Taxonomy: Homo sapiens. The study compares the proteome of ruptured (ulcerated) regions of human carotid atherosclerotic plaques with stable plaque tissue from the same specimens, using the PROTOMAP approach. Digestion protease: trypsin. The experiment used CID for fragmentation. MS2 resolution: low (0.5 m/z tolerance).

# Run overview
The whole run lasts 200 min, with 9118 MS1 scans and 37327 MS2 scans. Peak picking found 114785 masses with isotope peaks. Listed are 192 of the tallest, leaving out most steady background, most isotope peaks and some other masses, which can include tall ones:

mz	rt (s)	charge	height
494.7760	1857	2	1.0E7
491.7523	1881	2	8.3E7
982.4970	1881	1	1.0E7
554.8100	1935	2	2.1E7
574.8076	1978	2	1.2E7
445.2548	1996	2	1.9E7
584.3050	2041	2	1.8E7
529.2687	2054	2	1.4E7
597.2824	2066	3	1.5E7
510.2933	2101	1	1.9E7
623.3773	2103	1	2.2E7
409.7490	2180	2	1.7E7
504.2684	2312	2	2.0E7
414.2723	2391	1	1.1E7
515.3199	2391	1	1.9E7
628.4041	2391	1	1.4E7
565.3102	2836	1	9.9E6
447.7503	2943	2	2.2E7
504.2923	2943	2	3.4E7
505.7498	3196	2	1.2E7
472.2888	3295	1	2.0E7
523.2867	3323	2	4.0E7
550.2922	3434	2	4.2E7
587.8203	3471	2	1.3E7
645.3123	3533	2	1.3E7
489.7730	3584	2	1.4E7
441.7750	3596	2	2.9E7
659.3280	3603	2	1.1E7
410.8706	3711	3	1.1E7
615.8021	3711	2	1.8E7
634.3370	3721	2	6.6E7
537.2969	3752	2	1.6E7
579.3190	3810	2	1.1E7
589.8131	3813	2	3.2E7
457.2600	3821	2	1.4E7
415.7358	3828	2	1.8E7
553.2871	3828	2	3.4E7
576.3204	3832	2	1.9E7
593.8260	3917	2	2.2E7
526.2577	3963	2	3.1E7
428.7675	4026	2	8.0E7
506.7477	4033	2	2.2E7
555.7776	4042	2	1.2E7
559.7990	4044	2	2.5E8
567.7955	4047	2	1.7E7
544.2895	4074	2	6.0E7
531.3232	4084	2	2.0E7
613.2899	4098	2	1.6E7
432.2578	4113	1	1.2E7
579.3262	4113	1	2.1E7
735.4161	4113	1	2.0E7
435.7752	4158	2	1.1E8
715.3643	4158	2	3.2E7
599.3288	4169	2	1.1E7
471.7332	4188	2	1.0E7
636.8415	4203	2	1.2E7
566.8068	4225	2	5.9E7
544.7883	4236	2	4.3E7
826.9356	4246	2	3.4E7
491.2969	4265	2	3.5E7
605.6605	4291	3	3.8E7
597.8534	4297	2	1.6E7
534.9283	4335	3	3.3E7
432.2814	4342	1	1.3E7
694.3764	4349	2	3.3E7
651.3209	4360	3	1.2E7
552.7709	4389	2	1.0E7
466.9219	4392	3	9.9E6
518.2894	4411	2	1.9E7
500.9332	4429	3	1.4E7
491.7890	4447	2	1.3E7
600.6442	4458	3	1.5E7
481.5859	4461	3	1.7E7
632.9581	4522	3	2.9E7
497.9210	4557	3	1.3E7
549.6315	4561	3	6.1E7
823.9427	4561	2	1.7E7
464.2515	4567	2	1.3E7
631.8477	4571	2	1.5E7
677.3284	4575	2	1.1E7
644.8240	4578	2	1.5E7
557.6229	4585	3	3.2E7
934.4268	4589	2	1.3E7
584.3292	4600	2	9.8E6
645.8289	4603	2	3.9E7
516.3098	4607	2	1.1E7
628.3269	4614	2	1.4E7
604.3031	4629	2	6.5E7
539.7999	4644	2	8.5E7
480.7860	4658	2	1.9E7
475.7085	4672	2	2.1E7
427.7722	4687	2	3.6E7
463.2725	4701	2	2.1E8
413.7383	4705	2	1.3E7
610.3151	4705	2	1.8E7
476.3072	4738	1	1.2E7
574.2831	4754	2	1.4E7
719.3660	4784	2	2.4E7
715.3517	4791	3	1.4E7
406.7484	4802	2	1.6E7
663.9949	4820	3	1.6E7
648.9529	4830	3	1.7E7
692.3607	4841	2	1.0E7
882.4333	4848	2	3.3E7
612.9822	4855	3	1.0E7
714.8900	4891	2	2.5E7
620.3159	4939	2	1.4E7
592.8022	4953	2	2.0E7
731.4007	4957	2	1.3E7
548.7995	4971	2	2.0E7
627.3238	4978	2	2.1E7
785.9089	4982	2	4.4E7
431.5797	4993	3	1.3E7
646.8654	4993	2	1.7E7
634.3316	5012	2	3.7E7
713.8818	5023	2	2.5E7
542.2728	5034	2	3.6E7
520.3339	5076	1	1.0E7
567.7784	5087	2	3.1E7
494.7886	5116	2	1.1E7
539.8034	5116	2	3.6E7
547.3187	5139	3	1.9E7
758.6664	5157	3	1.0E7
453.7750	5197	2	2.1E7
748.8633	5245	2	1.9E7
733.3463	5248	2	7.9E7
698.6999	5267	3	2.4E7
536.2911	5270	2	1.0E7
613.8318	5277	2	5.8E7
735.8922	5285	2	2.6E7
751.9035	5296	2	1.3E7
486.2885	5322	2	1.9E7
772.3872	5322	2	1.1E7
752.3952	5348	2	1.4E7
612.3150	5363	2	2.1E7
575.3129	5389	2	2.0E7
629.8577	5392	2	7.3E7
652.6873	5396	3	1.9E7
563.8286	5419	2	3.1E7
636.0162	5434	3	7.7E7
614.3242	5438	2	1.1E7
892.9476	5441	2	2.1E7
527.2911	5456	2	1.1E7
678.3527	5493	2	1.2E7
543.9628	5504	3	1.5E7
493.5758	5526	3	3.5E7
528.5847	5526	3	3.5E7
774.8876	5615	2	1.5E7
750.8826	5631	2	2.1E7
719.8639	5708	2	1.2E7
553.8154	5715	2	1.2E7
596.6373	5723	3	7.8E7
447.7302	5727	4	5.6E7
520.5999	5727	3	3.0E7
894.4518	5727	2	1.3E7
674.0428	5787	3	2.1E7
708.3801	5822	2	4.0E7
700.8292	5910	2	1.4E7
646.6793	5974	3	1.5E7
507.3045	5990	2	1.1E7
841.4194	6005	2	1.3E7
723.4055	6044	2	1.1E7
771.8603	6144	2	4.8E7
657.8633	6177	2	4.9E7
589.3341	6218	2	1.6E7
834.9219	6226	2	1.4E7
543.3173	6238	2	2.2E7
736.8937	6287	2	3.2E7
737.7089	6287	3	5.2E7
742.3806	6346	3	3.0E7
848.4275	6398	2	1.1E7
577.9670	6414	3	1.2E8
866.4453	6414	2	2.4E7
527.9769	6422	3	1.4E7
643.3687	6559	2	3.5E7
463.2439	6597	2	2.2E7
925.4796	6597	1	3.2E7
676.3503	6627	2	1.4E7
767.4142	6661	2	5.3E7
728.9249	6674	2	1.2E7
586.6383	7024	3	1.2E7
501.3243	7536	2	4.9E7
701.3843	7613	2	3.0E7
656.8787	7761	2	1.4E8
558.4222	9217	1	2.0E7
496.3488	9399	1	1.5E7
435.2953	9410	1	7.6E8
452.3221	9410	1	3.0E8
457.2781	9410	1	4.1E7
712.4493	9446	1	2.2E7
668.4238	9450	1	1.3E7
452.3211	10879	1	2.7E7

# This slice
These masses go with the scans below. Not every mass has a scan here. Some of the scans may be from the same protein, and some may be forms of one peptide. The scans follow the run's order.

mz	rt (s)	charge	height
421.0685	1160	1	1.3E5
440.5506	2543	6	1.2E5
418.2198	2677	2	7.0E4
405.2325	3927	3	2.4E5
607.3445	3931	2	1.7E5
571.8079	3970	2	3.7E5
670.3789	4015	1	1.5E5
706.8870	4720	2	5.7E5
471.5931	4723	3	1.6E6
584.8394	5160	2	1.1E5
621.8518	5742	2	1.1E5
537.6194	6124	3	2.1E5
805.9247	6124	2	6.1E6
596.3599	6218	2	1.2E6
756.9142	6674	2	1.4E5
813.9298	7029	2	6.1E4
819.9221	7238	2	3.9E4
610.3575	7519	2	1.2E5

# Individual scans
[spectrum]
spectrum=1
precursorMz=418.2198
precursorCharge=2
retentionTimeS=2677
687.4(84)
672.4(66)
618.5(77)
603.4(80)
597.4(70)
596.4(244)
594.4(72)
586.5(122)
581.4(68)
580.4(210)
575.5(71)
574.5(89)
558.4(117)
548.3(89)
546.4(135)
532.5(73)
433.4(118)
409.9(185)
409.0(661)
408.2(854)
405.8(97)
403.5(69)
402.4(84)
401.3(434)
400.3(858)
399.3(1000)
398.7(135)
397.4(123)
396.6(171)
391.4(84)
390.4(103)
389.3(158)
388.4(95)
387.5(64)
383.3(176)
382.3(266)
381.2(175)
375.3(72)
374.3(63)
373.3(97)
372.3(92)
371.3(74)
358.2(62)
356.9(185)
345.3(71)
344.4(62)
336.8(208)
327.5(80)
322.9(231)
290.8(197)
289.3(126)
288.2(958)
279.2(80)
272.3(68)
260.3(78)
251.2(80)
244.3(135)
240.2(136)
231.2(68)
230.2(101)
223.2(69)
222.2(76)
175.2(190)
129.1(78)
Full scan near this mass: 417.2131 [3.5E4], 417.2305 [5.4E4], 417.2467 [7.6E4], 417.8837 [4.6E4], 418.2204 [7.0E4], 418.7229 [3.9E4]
Best candidate: EGTLM[Oxidation]IR
Reliability: about even
Protein: TRAF2 and NCK-interacting protein kinase (TNIK, Q9UKE5), if the peptide is right
Annotated peaks: b3 or y2 (288.2) | y1 (175.2) | b5 or y4 (548.3) | a3 (260.3)

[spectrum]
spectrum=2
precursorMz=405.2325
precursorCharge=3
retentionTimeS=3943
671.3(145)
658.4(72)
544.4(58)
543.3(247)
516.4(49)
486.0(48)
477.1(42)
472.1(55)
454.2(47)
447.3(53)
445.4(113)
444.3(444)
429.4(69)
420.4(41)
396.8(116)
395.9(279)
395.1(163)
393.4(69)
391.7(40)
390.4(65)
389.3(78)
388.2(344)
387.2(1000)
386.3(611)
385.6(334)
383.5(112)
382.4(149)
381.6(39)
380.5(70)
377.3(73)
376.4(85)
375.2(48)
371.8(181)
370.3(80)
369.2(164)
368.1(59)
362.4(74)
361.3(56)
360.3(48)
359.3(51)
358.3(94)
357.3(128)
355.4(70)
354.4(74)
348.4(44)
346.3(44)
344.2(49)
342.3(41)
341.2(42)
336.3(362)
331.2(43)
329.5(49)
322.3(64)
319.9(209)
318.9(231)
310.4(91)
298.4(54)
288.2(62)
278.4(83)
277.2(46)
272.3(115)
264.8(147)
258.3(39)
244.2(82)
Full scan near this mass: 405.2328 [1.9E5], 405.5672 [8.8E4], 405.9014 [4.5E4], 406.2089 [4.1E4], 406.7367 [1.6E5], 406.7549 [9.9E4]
Best candidate: VKGD[Carbamidomethyl]VDVSLPK
Reliability: less likely
Other contenders: VK[Carbamidomethyl]GDVDVSLPK, less likely; VKGDVD[Carbamidomethyl]VSLPK, less likely
Positional isomers that this scan does not fully resolve.
Protein: Neuroblast differentiation-associated protein AHNAK (AHNAK, Q09666), if the peptide is right
Annotated peaks, assuming the first: y4 (444.3) | b6++ (336.3) | b7++ (385.6) | y5 (543.3) | b6 (671.3) | y3 (357.3) | y5++ (272.3) | y4 isotope (445.4) | y2 (244.2) | y6 (658.4) | y5 isotope (544.4)

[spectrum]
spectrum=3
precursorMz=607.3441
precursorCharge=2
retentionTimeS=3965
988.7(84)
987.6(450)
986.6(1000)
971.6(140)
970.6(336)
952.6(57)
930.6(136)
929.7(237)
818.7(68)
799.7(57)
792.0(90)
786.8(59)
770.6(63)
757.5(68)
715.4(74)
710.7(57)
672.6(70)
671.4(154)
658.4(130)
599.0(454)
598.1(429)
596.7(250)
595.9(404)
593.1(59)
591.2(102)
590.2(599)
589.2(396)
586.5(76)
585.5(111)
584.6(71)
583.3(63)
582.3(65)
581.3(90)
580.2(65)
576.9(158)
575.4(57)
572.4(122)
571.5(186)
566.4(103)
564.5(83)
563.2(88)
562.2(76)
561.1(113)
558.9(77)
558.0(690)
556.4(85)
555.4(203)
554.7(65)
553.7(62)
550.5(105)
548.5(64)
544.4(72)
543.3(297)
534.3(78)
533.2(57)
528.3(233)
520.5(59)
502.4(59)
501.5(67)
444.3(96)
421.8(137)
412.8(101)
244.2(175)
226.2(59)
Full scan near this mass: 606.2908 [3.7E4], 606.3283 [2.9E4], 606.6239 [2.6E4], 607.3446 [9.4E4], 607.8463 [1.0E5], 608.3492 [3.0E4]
Best candidate: VKGD[Carbamidomethyl]VDVSLPK
Reliability: more likely than not
Protein: Neuroblast differentiation-associated protein AHNAK (AHNAK, Q09666), if the peptide is right
Annotated peaks: y9 (986.6) | y10++ (558.0) | y9 isotope (987.6) | p-H2O++ (598.1) | b9 (970.6) | y5 (543.3) | y8 (929.7) | a5 (528.3) | y2 (244.2) | b6 (671.4) | b9 isotope (971.6) | y8 isotope (930.6) | y6 (658.4) | y4 (444.3) | y5 isotope (544.4) | b6 isotope (672.6) | y7 (757.5) | b7 (770.6) | y2-H2O (226.2) | b9-H2O (952.6)

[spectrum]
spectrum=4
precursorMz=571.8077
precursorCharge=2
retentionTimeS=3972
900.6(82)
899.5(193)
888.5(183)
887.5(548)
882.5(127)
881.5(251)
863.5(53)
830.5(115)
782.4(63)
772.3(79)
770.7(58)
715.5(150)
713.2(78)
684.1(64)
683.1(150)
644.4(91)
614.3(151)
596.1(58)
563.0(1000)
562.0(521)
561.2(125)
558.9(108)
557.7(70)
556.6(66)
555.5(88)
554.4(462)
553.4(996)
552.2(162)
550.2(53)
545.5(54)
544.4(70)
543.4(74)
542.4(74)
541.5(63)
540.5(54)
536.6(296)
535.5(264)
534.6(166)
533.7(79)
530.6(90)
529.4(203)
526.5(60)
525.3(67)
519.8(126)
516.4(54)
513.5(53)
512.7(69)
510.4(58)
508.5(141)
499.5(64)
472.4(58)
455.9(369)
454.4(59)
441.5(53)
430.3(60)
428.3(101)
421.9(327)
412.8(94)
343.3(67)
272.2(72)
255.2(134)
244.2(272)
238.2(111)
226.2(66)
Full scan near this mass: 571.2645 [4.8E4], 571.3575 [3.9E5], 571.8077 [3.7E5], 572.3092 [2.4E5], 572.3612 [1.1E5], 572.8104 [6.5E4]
Best candidate: [Formyl]-VKGDADVSVPK
Reliability: highly likely
Protein: Neuroblast differentiation-associated protein AHNAK (AHNAK, Q09666)
Annotated peaks: p-H2O++ (563.0) | y9 (887.5) | y2 (244.2) | b9-H2O (881.5) | y5 (529.4) | b9 (899.5) | y9 isotope (888.5) | b6 (614.3) | y7 (715.5) | y10++ (508.5) | y8 (830.5) | b2-H2O (238.2) | b4 (428.3) | y6 (644.4) | y5 isotope (530.6) | b9 isotope (900.6) | y3 (343.3) | y2-H2O (226.2) | b8-H2O (782.4) | y4 (430.3)

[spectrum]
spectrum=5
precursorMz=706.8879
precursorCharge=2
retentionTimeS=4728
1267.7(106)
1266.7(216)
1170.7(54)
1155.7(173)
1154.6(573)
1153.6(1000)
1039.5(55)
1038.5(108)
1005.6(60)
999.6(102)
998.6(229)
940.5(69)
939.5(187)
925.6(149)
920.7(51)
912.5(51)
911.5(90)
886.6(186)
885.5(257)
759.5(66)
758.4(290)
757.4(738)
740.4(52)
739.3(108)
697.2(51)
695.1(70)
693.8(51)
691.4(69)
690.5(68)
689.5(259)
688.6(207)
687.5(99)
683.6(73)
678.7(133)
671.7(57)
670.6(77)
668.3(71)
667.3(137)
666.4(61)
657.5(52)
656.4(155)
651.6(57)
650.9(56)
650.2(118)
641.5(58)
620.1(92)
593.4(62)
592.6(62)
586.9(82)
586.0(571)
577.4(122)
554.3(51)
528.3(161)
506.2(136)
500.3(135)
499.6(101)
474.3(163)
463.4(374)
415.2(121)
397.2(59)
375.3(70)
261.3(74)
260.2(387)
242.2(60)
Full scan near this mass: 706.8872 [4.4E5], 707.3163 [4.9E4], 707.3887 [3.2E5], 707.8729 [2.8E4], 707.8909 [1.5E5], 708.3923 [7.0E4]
Best candidate: LEGDLKGPEVDIK
Reliability: highly likely
Protein: Neuroblast differentiation-associated protein AHNAK (AHNAK, Q09666)
Annotated peaks: b11 (1153.6) | y7 (757.4) | b11 isotope (1154.6) | y11++ (586.0) | y2 (260.2) | y7 isotope (758.4) | y8 (885.5) | y9 (998.6) | b12 (1266.7) | b9 (939.5) | y8 isotope (886.6) | y4 (474.3) | b5 (528.3) | b6 (656.4) | a5 (500.3) | b4 (415.2) | b10 (1038.5) | y7-H2O (739.3) | b12 isotope (1267.7) | y9 isotope (999.6) | a9 (911.5) | y3 (375.3) | b9 isotope (940.5) | y2-H2O (242.2) | b4-H2O (397.2) | b10 isotope (1039.5) | y11 (1170.7) | b6 isotope (657.5)

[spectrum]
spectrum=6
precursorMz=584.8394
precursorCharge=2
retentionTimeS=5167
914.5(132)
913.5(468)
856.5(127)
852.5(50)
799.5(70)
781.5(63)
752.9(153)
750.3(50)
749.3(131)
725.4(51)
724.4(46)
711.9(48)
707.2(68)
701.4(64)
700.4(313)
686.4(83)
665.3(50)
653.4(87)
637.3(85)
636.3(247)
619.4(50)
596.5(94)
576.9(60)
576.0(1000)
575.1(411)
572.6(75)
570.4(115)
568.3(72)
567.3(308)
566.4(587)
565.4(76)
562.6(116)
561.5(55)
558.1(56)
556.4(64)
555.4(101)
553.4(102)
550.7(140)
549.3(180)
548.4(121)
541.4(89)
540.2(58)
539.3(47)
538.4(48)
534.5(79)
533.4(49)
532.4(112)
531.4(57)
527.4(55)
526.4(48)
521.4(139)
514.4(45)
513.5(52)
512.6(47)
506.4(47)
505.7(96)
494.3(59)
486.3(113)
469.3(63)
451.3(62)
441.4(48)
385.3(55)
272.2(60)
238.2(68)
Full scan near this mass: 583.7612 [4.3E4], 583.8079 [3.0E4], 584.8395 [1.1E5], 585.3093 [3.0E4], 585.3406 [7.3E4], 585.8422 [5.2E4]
Best candidate: [Formyl]-VKGGVDVTLPR
Reliability: highly likely
Protein: Neuroblast differentiation-associated protein AHNAK (AHNAK, Q09666)
Annotated peaks: p-H2O++ (576.0) | b6-H2O (566.4) | y9 (913.5) | y6 (700.4) | y10++ (521.4) | y9 isotope (914.5) | y8 (856.5) | y4 (486.3) | y7 (799.5) | b2-H2O (238.2) | y6 isotope (701.4) | y7-H2O (781.5) | b5-H2O (451.3) | y2 (272.2) | y3 (385.3) | b7-H2O (665.3)

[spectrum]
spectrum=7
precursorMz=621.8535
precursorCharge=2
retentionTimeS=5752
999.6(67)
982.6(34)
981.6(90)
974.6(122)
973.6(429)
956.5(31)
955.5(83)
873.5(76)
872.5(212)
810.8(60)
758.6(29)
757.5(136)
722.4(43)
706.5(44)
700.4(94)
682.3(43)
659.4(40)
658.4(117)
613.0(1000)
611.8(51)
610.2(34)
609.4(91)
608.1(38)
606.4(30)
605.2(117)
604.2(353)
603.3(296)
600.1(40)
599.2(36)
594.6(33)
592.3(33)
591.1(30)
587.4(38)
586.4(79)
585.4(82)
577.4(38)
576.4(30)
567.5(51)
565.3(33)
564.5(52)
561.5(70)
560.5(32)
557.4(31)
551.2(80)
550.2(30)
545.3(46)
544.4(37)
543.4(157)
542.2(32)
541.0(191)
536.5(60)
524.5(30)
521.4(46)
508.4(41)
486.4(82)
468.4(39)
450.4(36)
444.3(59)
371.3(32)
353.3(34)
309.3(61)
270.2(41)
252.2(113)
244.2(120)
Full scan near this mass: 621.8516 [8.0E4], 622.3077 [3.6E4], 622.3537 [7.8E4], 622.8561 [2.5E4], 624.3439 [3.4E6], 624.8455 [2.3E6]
Best candidate: [Formyl]-LKTDVDVSLPK
Reliability: more likely than not
Protein: Neuroblast differentiation-associated protein AHNAK (AHNAK, Q09666), if the peptide is right
Annotated peaks: p-H2O++ (613.0) | y9 (973.6) | y8 (872.5) | y5 (543.4) | y7 (757.5) | y9 isotope (974.6) | y2 (244.2) | y6 (658.4) | b2-H2O (252.2) | b6 (700.4) | b9-H2O (981.6) | y9-H2O (955.5) | b5 (585.4) | b4 (486.4) | y8 isotope (873.5) | b9 (999.6) | y4 (444.3) | b2 (270.2) | y6 isotope (659.4) | b4-H2O (468.4) | y5 isotope (544.4) | b3-H2O (353.3) | b3 (371.3) | a5 (557.4) | y7 isotope (758.6)

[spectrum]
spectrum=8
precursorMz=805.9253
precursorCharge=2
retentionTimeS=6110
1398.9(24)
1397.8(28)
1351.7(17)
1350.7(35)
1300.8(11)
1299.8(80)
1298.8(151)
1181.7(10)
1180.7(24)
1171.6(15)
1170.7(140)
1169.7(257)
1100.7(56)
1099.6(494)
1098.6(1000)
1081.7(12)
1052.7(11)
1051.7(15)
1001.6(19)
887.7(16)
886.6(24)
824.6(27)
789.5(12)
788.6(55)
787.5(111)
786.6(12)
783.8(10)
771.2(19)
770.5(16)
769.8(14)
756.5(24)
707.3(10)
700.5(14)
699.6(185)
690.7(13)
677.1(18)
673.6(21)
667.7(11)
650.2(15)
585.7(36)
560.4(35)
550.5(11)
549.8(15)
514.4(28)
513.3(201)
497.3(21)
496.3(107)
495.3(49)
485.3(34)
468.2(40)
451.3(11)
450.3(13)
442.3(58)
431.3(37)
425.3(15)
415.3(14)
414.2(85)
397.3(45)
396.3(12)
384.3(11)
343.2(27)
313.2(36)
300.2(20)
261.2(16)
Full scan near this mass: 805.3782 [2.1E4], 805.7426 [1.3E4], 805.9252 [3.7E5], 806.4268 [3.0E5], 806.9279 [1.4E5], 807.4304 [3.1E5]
Best candidate: VNVEAPDVNLEGLGGK
Reliability: almost certain
Protein: Neuroblast differentiation-associated protein AHNAK (AHNAK, Q09666)
Annotated peaks: y11 (1098.6) | y11 isotope (1099.6) | y12 (1169.7) | b5 (513.3) | y14++ (699.6) | y13 (1298.8) | y12 isotope (1170.7) | y8 (787.5) | b5-NH3 (496.3) | a4 or y5-NH3 (414.2) | y13 isotope (1299.8) | b4 (442.3) | y8 isotope (788.6) | b5-H2O (495.3) | y5 (431.3) | y12++ (585.7) | b3 (313.2) | y6 (560.4) | b13 (1350.7) | a5 (485.3) | b5 isotope (514.4) | y14 (1397.8) | b8 (824.6) | y15++ (756.5) | b11 (1180.7) | y9 (886.6) | y14 isotope (1398.9) | y7 (673.6) | b5-NH3 isotope (497.3) | b13 isotope (1351.7) | y3 (261.2) | y9 isotope (887.7) | b11 isotope (1181.7)

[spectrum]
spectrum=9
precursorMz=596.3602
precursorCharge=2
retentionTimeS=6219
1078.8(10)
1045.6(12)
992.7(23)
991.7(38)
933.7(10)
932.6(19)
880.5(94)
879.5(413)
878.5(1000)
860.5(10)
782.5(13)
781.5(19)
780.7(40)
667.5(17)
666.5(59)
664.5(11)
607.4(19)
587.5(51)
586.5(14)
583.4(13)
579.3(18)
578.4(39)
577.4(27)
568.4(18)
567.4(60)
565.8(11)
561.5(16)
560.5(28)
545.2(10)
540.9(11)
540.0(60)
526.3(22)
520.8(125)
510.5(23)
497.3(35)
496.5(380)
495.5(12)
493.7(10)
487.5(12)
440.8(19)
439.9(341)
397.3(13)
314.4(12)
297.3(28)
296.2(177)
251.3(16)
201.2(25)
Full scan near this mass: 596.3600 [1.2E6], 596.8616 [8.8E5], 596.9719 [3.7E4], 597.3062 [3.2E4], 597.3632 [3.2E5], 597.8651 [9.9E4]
Best candidate: ISIPDVGLHLK
Reliability: almost certain
Protein: Neuroblast differentiation-associated protein AHNAK (AHNAK, Q09666)
Annotated peaks: y8 (878.5) | y8 isotope (879.5) | y9++ (496.5) | y8++ (439.9) | b3-H2O (296.2) | y10++ (540.0) | y5 (567.4) | y6 (666.5) | p-H2O++ (587.5) | y9 (991.7) | b2 (201.2) | y9 isotope (992.7) | y4 (510.5) | b5 (526.3) | b9 (932.6) | y5 isotope (568.4) | y6 isotope (667.5) | y3 (397.3) | b10 (1045.6) | b9 isotope (933.7)

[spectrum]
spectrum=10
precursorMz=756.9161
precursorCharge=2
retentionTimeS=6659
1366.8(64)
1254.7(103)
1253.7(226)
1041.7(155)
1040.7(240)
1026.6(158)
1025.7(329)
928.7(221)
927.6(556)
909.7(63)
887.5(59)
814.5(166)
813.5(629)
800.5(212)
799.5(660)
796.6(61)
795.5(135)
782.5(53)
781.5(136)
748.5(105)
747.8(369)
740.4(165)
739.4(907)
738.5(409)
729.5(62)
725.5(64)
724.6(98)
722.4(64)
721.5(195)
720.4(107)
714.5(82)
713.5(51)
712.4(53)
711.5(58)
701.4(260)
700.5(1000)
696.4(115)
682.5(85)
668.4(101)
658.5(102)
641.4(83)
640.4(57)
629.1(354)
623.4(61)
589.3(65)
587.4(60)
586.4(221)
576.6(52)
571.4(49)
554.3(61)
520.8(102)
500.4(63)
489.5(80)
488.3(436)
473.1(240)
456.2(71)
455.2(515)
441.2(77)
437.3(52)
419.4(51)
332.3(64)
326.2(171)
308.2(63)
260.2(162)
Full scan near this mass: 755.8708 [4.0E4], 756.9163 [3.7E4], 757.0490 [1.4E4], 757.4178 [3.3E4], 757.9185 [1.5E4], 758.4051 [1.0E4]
Best candidate: [Formyl]-VESEIKVPDVELK
Reliability: highly likely
Protein: Neuroblast differentiation-associated protein AHNAK (AHNAK, Q09666)
Annotated peaks: y6 (700.5) | y7 (799.5) | b7 (813.5) | y8 (927.6) | b4-H2O (455.2) | y4 (488.3) | p-H2O++ (747.8) | y11++ (629.1) | b9 (1025.7) | y6 isotope (701.4) | y9 (1040.7) | b4 (473.1) | b11 (1253.7) | y8 isotope (928.7) | b5 (586.4) | y7 isotope (800.5) | b3-H2O (326.2) | b7 isotope (814.5) | y2 (260.2) | b9 isotope (1026.6) | y9 isotope (1041.7) | y7-H2O (781.5) | b7-H2O (795.5) | b6-H2O (696.4) | b11 isotope (1254.7) | y9++ (520.8) | y6-H2O (682.5) | b6 (714.5) | y4 isotope (489.5) | b4-H2O isotope (456.2) | b12 (1366.8) | y8-H2O (909.7) | b5 isotope (587.4) | y10-H2O++ (576.6)

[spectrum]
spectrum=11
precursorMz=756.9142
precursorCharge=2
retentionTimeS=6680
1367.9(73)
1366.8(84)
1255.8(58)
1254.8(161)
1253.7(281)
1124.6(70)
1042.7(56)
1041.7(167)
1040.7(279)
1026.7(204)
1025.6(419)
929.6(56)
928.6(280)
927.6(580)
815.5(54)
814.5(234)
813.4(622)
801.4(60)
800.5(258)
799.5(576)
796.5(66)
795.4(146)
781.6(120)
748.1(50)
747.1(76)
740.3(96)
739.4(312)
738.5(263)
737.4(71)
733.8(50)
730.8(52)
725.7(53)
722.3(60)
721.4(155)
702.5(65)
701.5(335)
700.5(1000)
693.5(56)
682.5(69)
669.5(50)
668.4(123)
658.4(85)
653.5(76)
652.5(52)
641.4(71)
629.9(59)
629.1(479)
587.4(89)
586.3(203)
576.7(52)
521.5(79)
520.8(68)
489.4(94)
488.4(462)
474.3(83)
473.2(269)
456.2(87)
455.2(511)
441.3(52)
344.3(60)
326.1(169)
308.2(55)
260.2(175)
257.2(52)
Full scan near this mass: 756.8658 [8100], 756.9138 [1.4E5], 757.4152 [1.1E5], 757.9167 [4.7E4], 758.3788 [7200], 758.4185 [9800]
Same precursor as scan 10 and at about the same time. Recurring here: that scan's b12, y2, y4, y6, y7, y8, y9 and y11++.
Best candidate: [Formyl]-VESEIKVPDVELK
Reliability: highly likely
Protein: Neuroblast differentiation-associated protein AHNAK (AHNAK, Q09666)
Annotated peaks: y6 (700.5) | b7 (813.4) | y8 (927.6) | y7 (799.5) | b4-H2O (455.2) | y11++ (629.1) | y4 (488.4) | b9 (1025.6) | y6 isotope (701.5) | b11 (1253.7) | y8 isotope (928.6) | y9 (1040.7) | b4 (473.2) | y7 isotope (800.5) | b7 isotope (814.5) | b9 isotope (1026.7) | b5 (586.3) | y2 (260.2) | b3-H2O (326.1) | y9 isotope (1041.7) | b11 isotope (1254.8) | b7-H2O (795.4) | y7-H2O (781.6) | y4 isotope (489.4) | b5 isotope (587.4) | b4-H2O isotope (456.2) | b12 (1366.8) | b4 isotope (474.3) | b10 (1124.6) | y6-H2O (682.5) | b3 (344.3) | y12++ (693.5) | b2 (257.2)

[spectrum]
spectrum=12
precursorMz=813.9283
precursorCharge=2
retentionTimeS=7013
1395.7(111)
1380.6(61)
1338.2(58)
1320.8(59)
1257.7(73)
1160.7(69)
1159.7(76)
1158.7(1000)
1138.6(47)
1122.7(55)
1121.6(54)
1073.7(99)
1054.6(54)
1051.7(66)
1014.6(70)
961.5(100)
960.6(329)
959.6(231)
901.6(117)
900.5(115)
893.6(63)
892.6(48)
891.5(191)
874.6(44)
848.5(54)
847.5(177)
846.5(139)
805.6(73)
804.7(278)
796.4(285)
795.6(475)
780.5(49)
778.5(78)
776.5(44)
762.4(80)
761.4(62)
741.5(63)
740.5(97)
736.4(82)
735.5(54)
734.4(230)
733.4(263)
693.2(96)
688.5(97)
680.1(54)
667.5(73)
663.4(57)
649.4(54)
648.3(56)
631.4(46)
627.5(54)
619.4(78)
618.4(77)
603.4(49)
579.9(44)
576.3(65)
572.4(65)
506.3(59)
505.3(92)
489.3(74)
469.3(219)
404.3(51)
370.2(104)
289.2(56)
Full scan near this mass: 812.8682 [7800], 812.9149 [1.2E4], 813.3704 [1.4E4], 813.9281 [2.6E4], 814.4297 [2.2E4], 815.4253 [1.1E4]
Best candidate: [Formyl]-GGVQVPAVDISSSLGGR
Reliability: highly likely
Protein: Neuroblast differentiation-associated protein AHNAK (AHNAK, Q09666)
Annotated peaks: y12 (1158.7) | b5 (469.3) | y9 (891.5) | b15 (1395.7) | b4 (370.2) | b8 (736.4) | b7-H2O (619.4) | y12 isotope (1159.7) | y5 (489.3) | y13 (1257.7) | y6 (576.3) | b14-H2O (1320.8) | y7 (663.4) | y3 (289.2) | b12-NH3 (1121.6) | y9 isotope (892.6) | b12 (1138.6) | y8 (776.5) | y12++ (579.9)

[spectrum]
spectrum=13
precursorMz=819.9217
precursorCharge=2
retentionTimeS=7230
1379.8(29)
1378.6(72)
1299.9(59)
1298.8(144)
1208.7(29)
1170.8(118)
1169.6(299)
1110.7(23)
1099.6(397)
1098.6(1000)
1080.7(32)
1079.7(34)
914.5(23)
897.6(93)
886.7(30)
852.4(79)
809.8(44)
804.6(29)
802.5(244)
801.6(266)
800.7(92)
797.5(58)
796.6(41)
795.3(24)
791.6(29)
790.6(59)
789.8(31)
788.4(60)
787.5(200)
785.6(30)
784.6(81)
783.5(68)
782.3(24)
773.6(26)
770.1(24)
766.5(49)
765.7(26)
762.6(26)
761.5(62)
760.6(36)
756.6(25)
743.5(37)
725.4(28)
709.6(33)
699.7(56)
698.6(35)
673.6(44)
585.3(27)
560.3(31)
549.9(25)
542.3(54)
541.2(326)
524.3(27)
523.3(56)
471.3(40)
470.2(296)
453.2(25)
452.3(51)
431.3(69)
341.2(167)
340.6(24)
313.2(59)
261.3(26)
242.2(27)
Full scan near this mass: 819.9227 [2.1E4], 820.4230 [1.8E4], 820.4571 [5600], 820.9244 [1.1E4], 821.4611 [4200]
Relative to scan 8, this peptide measures about 27.99 Da heavier. Shared peaks include scan 8's y5, y6, y7, y8, y9, y11, y12 and y13. Shifted by that mass: that scan's b3 to 341.2, b4 to 470.2, b5 to 541.2, b8 to 852.4, b11 to 1208.7.
Best candidate: [Formyl]-VNVEAPDVNLEGLGGK
Reliability: more likely than not
Protein: Neuroblast differentiation-associated protein AHNAK (AHNAK, Q09666), if the peptide is right
Annotated peaks: y11 (1098.6) | y11 isotope (1099.6) | b5 (541.2) | y12 (1169.6) | b4 (470.2) | y8 (787.5) | b3 (341.2) | y13 (1298.8) | y12 isotope (1170.8) | b8 (852.4) | b13 (1378.6) | y5 (431.3) | y8 isotope (788.4) | a3 (313.2) | y13 isotope (1299.9) | b5-H2O (523.3) | b4-H2O (452.3) | y7 (673.6) | b4 isotope (471.3) | b10 (1079.7) | y6 (560.3) | y9 (886.7) | b11 (1208.7) | a7 (725.4) | b2 (242.2) | y3 (261.3) | y11++ (549.9)

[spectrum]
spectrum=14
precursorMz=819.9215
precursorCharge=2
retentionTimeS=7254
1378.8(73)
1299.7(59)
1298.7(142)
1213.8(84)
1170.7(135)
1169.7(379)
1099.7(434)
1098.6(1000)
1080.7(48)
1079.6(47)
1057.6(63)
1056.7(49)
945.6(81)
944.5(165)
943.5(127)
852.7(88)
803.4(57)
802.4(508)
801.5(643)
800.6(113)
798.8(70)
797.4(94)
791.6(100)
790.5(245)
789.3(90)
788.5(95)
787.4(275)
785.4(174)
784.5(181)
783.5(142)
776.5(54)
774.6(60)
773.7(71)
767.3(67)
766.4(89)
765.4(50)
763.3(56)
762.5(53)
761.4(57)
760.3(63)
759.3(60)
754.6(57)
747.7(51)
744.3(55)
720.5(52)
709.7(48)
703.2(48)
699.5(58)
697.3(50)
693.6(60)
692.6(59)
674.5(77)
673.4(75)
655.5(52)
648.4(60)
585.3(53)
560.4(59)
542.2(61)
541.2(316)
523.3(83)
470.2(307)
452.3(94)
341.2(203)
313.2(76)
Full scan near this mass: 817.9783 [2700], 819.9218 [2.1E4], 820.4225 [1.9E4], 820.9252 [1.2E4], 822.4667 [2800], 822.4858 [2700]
Compared with scan 8, this peptide measures about 27.99 Da heavier. Shared peaks include scan 8's y6, y7, y8, y11, y12, y12++, y13 and y14++. Moved by the same mass: that scan's b3 to 341.2, b4 to 470.2, b5 to 541.2, b13 to 1378.8.
Best candidate: [Formyl]-VNVEAPDVNLEGLGGK
Reliability: highly likely
Protein: Neuroblast differentiation-associated protein AHNAK (AHNAK, Q09666)
Annotated peaks: y11 (1098.6) | y11 isotope (1099.7) | y12 (1169.7) | b5 (541.2) | b4 (470.2) | y8 (787.4) | b3 (341.2) | y13 (1298.7) | y12 isotope (1170.7) | y8 isotope (788.5) | b4-H2O (452.3) | b5-H2O (523.3) | a3 (313.2) | y7 (673.4) | b13 (1378.8) | y13 isotope (1299.7) | y6 (560.4) | y14++ (699.5) | y12++ (585.3) | y7-H2O (655.5) | y11-H2O (1080.7) | b10 (1079.6)

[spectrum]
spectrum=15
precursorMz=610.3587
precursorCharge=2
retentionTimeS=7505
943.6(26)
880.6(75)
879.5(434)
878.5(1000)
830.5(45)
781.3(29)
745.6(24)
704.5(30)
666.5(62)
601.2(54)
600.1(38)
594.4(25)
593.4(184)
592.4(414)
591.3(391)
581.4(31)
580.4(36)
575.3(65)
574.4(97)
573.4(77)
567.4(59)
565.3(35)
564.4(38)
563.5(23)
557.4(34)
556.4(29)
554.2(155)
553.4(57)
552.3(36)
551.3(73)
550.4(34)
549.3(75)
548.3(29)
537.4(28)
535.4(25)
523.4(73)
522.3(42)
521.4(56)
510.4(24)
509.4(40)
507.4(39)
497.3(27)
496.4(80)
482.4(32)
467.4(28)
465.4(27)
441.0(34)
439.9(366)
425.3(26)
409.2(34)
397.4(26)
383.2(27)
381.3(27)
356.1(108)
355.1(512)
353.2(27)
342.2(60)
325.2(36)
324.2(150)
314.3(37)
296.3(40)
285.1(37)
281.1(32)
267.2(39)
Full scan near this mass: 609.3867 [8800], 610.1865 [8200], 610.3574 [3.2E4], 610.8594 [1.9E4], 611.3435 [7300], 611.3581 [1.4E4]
Against scan 9, the neutral mass is about 28.00 Da heavier. The peaks in common include scan 9's y3, y4, y5, y6, y8 and y8++. Moved by the same mass: scan 9's b5 to 554.2.
Best candidate: [Formyl]-ISIPDVGLHLK
Reliability: more likely than not
Other contenders: IS[Formyl]IPDVGLHLK, less likely
Positional isomers that this scan does not fully resolve.
Protein: Neuroblast differentiation-associated protein AHNAK (AHNAK, Q09666)
Annotated peaks, assuming the first: y8 (878.5) | y8 isotope (879.5) | y8++ (439.9) | b5 (554.2) | b3-H2O (324.2) | y6 (666.5) | b3 (342.2) | y5 (567.4) | a3 (314.3) | y3 (397.4) | y4 (510.4)

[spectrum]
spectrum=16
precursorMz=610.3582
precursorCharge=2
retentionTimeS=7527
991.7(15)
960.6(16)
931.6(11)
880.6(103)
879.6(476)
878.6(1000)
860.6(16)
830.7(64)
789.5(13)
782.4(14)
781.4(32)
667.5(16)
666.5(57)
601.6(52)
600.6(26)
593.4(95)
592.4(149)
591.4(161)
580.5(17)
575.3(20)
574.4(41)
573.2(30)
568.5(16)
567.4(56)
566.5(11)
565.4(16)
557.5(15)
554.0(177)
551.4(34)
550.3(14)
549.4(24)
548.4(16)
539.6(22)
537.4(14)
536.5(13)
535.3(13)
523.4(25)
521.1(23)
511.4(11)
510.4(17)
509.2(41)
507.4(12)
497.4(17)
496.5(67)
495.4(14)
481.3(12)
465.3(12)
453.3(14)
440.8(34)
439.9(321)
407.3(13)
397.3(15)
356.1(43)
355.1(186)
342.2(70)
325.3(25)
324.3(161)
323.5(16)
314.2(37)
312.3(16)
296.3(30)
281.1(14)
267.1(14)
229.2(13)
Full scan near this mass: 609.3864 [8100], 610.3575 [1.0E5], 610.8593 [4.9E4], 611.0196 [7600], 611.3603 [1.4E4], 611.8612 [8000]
Compared with scan 9, the neutral mass is about 28.00 Da heavier. Recurring here: that scan's y5, y6, y8, y8++ and y9++.
Best candidate: [Formyl]-ISIPDVGLHLK
Reliability: highly likely
Protein: Neuroblast differentiation-associated protein AHNAK (AHNAK, Q09666)
Annotated peaks: y8 (878.6) | y8 isotope (879.6) | y8++ (439.9) | b3-H2O (324.3) | b3 (342.2) | y9++ (496.5) | y6 (666.5) | y5 (567.4) | p-H2O++ (601.6) | a3 (314.2) | y7 (781.4) | y5-H2O (549.4) | y5 isotope (568.5) | y6 isotope (667.5) | y7 isotope (782.4)

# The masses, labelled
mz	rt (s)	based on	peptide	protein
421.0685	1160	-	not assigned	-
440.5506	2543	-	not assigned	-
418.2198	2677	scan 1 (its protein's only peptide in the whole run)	EGTLM[Oxidation]IR (only a guess)	TNIK, if the peptide is right (rests on one peptide)
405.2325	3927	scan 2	VKGD[Carbamidomethyl]VDVSLPK (only a guess)	AHNAK, if the peptide is right
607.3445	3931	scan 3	VKGD[Carbamidomethyl]VDVSLPK (uncertain)	AHNAK, if the peptide is right
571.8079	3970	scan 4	[Formyl]-VKGDADVSVPK	AHNAK
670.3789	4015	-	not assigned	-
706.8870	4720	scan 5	LEGDLKGPEVDIK	AHNAK
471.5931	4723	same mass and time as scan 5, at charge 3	LEGDLKGPEVDIK	AHNAK
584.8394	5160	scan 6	[Formyl]-VKGGVDVTLPR	AHNAK
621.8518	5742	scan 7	[Formyl]-LKTDVDVSLPK (uncertain)	AHNAK, if the peptide is right
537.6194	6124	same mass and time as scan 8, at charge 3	VNVEAPDVNLEGLGGK	AHNAK
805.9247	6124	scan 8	VNVEAPDVNLEGLGGK	AHNAK
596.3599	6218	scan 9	ISIPDVGLHLK	AHNAK
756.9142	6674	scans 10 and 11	[Formyl]-VESEIKVPDVELK	AHNAK
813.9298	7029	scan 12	[Formyl]-GGVQVPAVDISSSLGGR	AHNAK
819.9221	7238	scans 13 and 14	[Formyl]-VNVEAPDVNLEGLGGK	AHNAK
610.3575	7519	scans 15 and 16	[Formyl]-ISIPDVGLHLK	AHNAK

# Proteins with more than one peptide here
- Scans 4, 5, 6, 8, 9, 10, 11, 12, 14, 15 and 16: 7 peptides of Neuroblast differentiation-associated protein AHNAK (AHNAK, Q09666). These scans cover residues 271-287, 583-593, 664-679, 843-855, 1451-1461, 1869-1879 and 3568-3580 of its 5890 residues. Scans 2, 3, 7 and 13 may belong here too.